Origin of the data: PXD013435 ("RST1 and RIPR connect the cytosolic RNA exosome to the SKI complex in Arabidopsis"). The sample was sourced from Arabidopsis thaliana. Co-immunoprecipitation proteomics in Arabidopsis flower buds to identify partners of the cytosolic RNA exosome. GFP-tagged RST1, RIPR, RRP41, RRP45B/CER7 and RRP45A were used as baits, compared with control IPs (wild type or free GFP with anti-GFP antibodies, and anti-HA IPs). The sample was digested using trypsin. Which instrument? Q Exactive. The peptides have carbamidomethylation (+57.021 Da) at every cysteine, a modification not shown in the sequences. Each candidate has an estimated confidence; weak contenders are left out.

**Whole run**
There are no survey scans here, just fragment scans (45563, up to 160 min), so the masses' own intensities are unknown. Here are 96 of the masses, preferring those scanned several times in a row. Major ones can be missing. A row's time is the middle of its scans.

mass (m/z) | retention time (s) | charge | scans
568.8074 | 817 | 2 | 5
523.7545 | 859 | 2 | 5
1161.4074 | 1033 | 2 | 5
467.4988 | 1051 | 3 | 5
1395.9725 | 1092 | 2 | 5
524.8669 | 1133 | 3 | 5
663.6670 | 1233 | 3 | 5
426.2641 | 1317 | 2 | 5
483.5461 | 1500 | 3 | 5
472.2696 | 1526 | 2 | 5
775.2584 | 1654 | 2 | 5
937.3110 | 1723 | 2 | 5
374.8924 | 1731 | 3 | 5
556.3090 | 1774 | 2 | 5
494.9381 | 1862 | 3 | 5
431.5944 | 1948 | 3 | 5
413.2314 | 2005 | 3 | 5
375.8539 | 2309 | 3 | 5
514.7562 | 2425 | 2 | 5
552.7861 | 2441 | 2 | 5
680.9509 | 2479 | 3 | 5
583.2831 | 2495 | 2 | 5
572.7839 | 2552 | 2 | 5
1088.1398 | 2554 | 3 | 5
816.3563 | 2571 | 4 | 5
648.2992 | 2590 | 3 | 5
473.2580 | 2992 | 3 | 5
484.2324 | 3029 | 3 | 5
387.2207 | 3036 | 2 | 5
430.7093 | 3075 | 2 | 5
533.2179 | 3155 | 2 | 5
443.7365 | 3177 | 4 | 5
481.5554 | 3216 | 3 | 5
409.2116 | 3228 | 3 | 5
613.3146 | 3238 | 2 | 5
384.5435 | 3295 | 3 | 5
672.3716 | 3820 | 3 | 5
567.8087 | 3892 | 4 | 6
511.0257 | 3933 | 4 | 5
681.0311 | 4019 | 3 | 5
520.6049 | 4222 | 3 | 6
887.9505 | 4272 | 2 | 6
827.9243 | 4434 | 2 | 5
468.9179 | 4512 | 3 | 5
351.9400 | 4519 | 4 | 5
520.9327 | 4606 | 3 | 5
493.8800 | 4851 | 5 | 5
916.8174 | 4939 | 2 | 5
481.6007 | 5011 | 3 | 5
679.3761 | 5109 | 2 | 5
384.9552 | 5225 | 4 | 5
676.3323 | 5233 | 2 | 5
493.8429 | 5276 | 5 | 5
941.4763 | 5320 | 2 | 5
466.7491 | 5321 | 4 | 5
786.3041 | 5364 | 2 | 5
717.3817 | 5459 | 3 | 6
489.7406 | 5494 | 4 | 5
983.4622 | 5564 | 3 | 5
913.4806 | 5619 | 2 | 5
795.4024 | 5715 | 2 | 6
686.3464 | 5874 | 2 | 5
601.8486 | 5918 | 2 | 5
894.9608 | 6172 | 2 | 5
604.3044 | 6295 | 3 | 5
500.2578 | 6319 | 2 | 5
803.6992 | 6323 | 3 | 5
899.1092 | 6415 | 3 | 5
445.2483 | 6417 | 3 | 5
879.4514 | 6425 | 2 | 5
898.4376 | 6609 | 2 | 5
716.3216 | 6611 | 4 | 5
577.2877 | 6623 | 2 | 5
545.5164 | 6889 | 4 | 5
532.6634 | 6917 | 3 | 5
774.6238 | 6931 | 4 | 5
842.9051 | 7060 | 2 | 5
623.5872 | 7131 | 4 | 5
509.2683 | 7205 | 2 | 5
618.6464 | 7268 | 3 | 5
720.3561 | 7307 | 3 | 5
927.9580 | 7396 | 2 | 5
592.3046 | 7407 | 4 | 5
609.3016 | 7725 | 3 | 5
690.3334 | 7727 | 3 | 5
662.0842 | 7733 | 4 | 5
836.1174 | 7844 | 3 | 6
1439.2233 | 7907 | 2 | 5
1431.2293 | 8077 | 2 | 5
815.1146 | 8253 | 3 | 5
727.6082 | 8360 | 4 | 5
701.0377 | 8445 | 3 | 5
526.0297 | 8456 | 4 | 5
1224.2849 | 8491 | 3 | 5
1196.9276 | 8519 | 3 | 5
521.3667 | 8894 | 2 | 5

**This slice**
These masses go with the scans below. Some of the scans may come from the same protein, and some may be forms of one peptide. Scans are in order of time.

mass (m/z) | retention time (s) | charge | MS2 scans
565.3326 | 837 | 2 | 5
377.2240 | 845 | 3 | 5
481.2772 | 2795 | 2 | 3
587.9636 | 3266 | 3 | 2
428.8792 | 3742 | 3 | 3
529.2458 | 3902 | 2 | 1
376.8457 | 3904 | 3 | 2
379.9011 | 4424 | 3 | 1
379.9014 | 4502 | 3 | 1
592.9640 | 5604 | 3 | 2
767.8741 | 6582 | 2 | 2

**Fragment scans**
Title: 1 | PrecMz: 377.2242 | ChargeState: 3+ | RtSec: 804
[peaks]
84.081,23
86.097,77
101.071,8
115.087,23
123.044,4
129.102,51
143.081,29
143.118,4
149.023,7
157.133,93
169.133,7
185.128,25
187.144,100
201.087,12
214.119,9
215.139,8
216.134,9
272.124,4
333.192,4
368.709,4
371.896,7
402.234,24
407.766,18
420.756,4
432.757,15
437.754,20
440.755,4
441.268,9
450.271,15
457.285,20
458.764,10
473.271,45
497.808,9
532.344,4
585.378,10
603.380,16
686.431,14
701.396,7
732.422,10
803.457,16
Peak annotations:
532.344,y4
603.380,y5 +A
732.422,y6 +E
803.457,y7 +A
402.234,y7++
437.754,y8++ +A
473.271,y9++ +A
185.128,b2 +AI
129.102,y1-H2O
157.133,a2
115.087,int. AA-CO
143.081,int. AA
201.087,int. AE
214.119,int. AAA
272.124,int. AAE
84.081,Imm-K-NH3
86.097,Imm-L/I
Hits: {"AIAAAEAEKKK": "confident, 99%"}

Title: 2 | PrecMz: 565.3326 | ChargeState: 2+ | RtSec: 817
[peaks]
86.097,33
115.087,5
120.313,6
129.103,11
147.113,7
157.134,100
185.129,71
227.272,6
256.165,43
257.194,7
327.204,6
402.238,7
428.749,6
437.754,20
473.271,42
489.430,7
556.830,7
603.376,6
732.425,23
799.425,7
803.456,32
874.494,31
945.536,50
Same neutral mass as scan 1, at another charge and at about the same time. Shared peaks include scan 1's b2, y5, y6, y7, y7++, y8++ and y9++.
Peak annotations:
147.113,y1 +K
603.376,y5
732.425,y6 +E
803.456,y7 +A
402.238,y7++
874.494,y8 +A
437.754,y8++
945.536,y9 +A
473.271,y9++
185.129,b2 +AI
256.165,b3 +A
327.204,b4 +A
129.103,y1-H2O
428.749,y8-H2O++
157.134,a2
86.097,Imm-L/I
Hits: {"AIAAAEAEKKK": "confident, 99%"}

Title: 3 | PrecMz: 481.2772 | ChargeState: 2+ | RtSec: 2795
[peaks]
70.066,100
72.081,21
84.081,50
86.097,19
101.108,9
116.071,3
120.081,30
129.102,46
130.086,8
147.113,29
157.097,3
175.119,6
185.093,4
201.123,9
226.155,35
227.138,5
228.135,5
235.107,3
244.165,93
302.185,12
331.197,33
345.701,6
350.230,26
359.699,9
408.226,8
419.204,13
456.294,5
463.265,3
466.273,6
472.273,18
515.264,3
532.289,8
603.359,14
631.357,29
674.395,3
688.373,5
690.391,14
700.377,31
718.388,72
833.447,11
Peak annotations:
147.113,y1 +K
244.165,y2 +P
331.197,y3 +S
350.230,y6++ +RLV
419.204,b3 +FDR
532.289,b4 +L
631.357,b5 +V
718.388,b6 +S
359.699,b6++
408.226,b7++ +P
129.102,y1-H2O
130.086,y1-NH3
226.155,y2-H2O
227.138,y2-NH3
515.264,b4-NH3
700.377,b6-H2O
235.107,a2
603.359,a5
690.391,a6
472.273,p-H2O++
157.097,int. SP-CO
185.093,int. SP
456.294,int. RLVS
70.066,Imm-P
72.081,Imm-V
84.081,Imm-K-NH3
86.097,Imm-L/I
101.108,Imm-K
120.081,Imm-F
Hits: {"FDRLVSPK": "confident, 99%"}

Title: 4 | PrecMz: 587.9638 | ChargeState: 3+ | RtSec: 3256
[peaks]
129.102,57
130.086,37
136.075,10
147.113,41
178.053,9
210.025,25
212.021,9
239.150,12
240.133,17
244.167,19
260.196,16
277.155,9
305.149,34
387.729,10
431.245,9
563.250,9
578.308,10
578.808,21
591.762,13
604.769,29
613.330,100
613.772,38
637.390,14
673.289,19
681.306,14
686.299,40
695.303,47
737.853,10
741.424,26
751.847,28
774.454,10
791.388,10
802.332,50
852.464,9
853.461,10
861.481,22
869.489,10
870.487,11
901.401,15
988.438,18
Peak annotations:
147.113,y1 +K
260.196,y2 +I
637.390,y5 +TYI
774.454,y6 +H
387.729,y6++
861.481,y7 +S
431.245,y7++
673.289,b6
802.332,b7 +E
901.401,b8 +V
988.438,b9 +S
563.250,b10++ +H
613.772,b11++ +T
695.303,b12++ +Y
751.847,b13++ +I
129.102,y1-H2O
130.086,y1-NH3
604.769,b11-H2O++
686.299,b12-H2O++
277.155,int. YI
136.075,Imm-Y
Hits: {"SERENGEVSHTYIIK": "confident, 99%"}

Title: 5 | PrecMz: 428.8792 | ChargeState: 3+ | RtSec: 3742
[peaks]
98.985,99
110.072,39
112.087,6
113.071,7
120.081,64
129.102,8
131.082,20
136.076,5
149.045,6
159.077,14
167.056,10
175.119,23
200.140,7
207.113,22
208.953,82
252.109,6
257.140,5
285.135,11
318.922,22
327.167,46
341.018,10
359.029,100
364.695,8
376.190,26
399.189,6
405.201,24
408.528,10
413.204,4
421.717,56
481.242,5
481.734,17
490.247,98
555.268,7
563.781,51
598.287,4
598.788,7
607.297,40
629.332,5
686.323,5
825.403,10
Peak annotations:
175.119,y1 +R
364.695,y5++
421.717,y6++ +N
490.247,y7++ +H
327.167,y7+++
563.781,y8++ +F
376.190,y8+++
607.297,y9++ +S
405.201,y9+++
159.077,b2 +AS
825.403,y6-NH3
413.204,y6-NH3++
481.242,y7-H2O++
481.734,y7-NH3++
555.268,y8-NH3++
598.287,y9-H2O++
598.788,y9-NH3++
131.082,a2
252.109,int. HN
257.140,int. FH-CO
285.135,int. FH
110.072,Imm-H
112.087,Imm-R-NH3
120.081,Imm-F
136.076,Imm-Y
Hits: {"ASFHNFSYRR": "confident, 99%"}

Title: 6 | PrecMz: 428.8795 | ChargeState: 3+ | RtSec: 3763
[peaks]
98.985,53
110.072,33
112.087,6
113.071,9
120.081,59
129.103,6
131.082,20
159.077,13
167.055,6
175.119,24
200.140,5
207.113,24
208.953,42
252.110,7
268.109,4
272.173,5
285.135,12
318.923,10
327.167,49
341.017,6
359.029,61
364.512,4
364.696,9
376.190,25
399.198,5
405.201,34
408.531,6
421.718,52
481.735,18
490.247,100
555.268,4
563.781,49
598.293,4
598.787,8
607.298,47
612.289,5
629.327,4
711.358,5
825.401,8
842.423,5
The same precursor as scan 5 and at about the same time. The peaks in common include that scan's y5++, y6++, y7++, y7+++, y8++, y8+++, y9++ and y9+++.
Peak annotations:
175.119,y1 +R
364.696,y5++
842.423,y6 +N
421.718,y6++
490.247,y7++ +H
327.167,y7+++
563.781,y8++ +F
376.190,y8+++
607.298,y9++ +S
405.201,y9+++
159.077,b2 +AS
711.358,y5-NH3
825.401,y6-NH3
481.735,y7-NH3++
555.268,y8-NH3++
598.293,y9-H2O++
598.787,y9-NH3++
131.082,a2
252.110,int. HN
285.135,int. FH
110.072,Imm-H
112.087,Imm-R-NH3
120.081,Imm-F
Hits: {"ASFHNFSYRR": "confident, 99%"}

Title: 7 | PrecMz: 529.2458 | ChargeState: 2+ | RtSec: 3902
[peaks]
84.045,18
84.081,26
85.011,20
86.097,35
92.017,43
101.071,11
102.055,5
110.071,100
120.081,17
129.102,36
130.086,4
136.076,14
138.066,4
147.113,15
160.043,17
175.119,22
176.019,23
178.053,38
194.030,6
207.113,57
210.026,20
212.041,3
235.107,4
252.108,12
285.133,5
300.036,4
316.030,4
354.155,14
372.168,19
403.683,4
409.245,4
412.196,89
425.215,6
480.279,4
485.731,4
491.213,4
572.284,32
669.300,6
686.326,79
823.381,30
Peak annotations:
175.119,y1 +R
425.215,y3 +SY
572.284,y4 +F
686.326,y5 +N
823.381,y6 +H
412.196,y6++
485.731,y7++ +F
235.107,b2 +SF
372.168,b3 +H
669.300,y5-NH3
403.683,y6-NH3++
354.155,b3-H2O
207.113,a2
252.108,int. HN
285.133,int. FH
110.071,Imm-H
120.081,Imm-F
136.076,Imm-Y
Hits: {"SFHNFSYR": "confident, 99%"}

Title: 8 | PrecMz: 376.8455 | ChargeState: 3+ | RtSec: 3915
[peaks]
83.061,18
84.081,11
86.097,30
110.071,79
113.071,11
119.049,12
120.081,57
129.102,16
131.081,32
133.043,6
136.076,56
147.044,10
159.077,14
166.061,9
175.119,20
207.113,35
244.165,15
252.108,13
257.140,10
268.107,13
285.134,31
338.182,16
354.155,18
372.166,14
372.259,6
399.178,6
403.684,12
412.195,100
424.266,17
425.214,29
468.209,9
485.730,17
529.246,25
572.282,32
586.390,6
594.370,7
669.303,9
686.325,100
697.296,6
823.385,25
Relative to scan 7, this peptide measures about 71.04 Da heavier. Shared peaks include that scan's y1, y3, y4, y5, y6, y6++ and y7++.
Peak annotations:
175.119,y1 +R
338.182,y2 +Y
425.214,y3 +S
572.282,y4 +F
686.325,y5 +N
823.385,y6 +H
412.195,y6++
485.730,y7++ +F
529.246,y8++ +S
159.077,b2 +AS
669.303,y5-NH3
403.684,y6-NH3++
131.081,a2
252.108,int. HN
257.140,int. FH-CO
285.134,int. FH
354.155,int. SFH-H2O
372.166,int. SFH
399.178,int. FHN
110.071,Imm-H
120.081,Imm-F
136.076,Imm-Y
Hits: {"ASFHNFSYR": "confident, 99%"}

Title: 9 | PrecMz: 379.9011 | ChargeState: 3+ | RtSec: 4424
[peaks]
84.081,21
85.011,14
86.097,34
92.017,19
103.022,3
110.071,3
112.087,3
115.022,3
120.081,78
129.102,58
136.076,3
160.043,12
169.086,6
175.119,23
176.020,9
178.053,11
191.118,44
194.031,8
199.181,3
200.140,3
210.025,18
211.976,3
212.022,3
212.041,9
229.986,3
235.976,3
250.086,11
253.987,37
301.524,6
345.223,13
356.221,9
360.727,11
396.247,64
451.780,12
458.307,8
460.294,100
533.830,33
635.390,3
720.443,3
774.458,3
Peak annotations:
175.119,y1 +R
720.443,y5
360.727,y5++
396.247,y6++ +A
460.294,y7++ +K
533.830,y8++ +F
356.221,y8+++
774.458,y6-NH3
451.780,y7-NH3++
191.118,a2
200.140,int. KA
84.081,Imm-K-NH3
86.097,Imm-L/I
112.087,Imm-R-NH3
120.081,Imm-F
136.076,Imm-Y
Hits: {"AFKAYLIRR": "confident, 99%"}

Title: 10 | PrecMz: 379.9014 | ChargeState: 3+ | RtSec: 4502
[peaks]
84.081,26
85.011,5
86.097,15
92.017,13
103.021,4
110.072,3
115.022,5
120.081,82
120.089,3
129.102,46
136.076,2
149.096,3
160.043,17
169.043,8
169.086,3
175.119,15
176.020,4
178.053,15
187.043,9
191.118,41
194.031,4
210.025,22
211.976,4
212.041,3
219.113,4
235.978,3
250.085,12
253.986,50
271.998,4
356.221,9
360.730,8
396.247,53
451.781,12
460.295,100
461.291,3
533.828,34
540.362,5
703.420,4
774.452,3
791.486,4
Same precursor as scan 9. Shared peaks include scan 9's y1, y5++, y6++, y7++, y8++ and y8+++.
Peak annotations:
175.119,y1 +R
360.730,y5++
791.486,y6 +A
396.247,y6++
460.295,y7++ +K
533.828,y8++ +F
356.221,y8+++
219.113,b2 +AF
540.362,y4-NH3
703.420,y5-NH3
451.781,y7-NH3++
191.118,a2
84.081,Imm-K-NH3
86.097,Imm-L/I
120.081,Imm-F
136.076,Imm-Y
Hits: {"AFKAYLIRR": "confident, 99%"}

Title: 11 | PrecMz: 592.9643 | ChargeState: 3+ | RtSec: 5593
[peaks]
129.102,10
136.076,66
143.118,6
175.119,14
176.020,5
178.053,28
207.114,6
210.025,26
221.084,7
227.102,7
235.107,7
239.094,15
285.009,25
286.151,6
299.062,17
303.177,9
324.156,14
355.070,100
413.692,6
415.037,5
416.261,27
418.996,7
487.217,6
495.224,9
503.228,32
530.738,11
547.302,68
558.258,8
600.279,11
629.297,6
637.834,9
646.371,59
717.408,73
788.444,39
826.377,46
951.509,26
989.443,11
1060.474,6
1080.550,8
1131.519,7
Peak annotations:
175.119,y1 +R
303.177,y2 +Q
416.261,y3 +I
547.302,y4 +M
646.371,y5 +V
717.408,y6 +A
788.444,y7 +A
951.509,y8 +Y
1080.550,y9 +E
637.834,y11++ +PP
503.228,b4
600.279,b5 +P
826.377,b7 +PE
413.692,b7++
989.443,b8 +Y
495.224,b8++
1060.474,b9 +A
530.738,b9++
1131.519,b10 +A
286.151,y2-NH3
207.114,int. YA-CO
227.102,int. PE
235.107,int. YA
324.156,int. PPE
487.217,int. PPEY
558.258,int. PPEYA
629.297,int. PPEYAA
136.076,Imm-Y
Hits: {"NKEMPPEYAAVMIQR": "confident, 99%"}

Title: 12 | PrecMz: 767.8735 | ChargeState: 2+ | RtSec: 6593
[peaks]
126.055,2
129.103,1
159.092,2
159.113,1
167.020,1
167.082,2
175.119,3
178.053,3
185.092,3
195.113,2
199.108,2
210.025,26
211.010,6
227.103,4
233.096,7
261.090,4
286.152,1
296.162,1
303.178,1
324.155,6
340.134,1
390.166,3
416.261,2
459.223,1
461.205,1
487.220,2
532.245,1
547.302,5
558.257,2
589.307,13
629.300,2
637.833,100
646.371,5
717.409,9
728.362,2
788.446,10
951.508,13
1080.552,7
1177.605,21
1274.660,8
Compared with scan 11, the neutral mass is about 242.14 Da lighter. The peaks in common include that scan's y3, y4, y5, y6, y7, y8, y9 and y11++. Moved by the same mass: that scan's b4 to 261.090 (b2 here).
Peak annotations:
175.119,y1 +R
303.178,y2 +Q
416.261,y3 +I
547.302,y4 +M
646.371,y5 +V
717.409,y6 +A
788.446,y7 +A
951.508,y8 +Y
1080.552,y9 +E
1177.605,y10 +P
589.307,y10++
1274.660,y11 +P
637.833,y11++
261.090,b2 +EM
286.152,y2-NH3
340.134,b3-H2O
233.096,a2
195.113,int. PP
199.108,int. PE-CO
227.103,int. PE
324.155,int. PPE
390.166,int. PEY
461.205,int. PEYA
487.220,int. PPEY
558.257,int. PPEYA
Hits: {"EMPPEYAAVMIQR": "confident, 99%"}

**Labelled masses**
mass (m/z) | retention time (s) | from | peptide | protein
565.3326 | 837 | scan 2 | AIAAAEAEKKK | BAG7
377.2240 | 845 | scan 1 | AIAAAEAEKKK | BAG7
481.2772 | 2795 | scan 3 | FDRLVSPK | BAG7
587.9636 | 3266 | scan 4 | SERENGEVSHTYIIK | BAG7
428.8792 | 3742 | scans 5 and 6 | ASFHNFSYRR | BAG7
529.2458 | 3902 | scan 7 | SFHNFSYR | BAG7
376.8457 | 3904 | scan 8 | ASFHNFSYR | BAG7
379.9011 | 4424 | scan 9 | AFKAYLIRR | BAG7
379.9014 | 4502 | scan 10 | AFKAYLIRR | BAG7
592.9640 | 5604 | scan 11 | NKEMPPEYAAVMIQR | BAG7
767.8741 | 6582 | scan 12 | EMPPEYAAVMIQR | BAG7

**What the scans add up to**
- Scans 1, 2, 3, 4, 5, 6, 7, 8, 9, 10, 11 and 12: 9 peptides of BAG family molecular chaperone regulator 7 (BAG7, Q9LVA0). These scans cover residues 103-110, 187-197, 213-227, 298-321 and 343-352 of its 446 residues.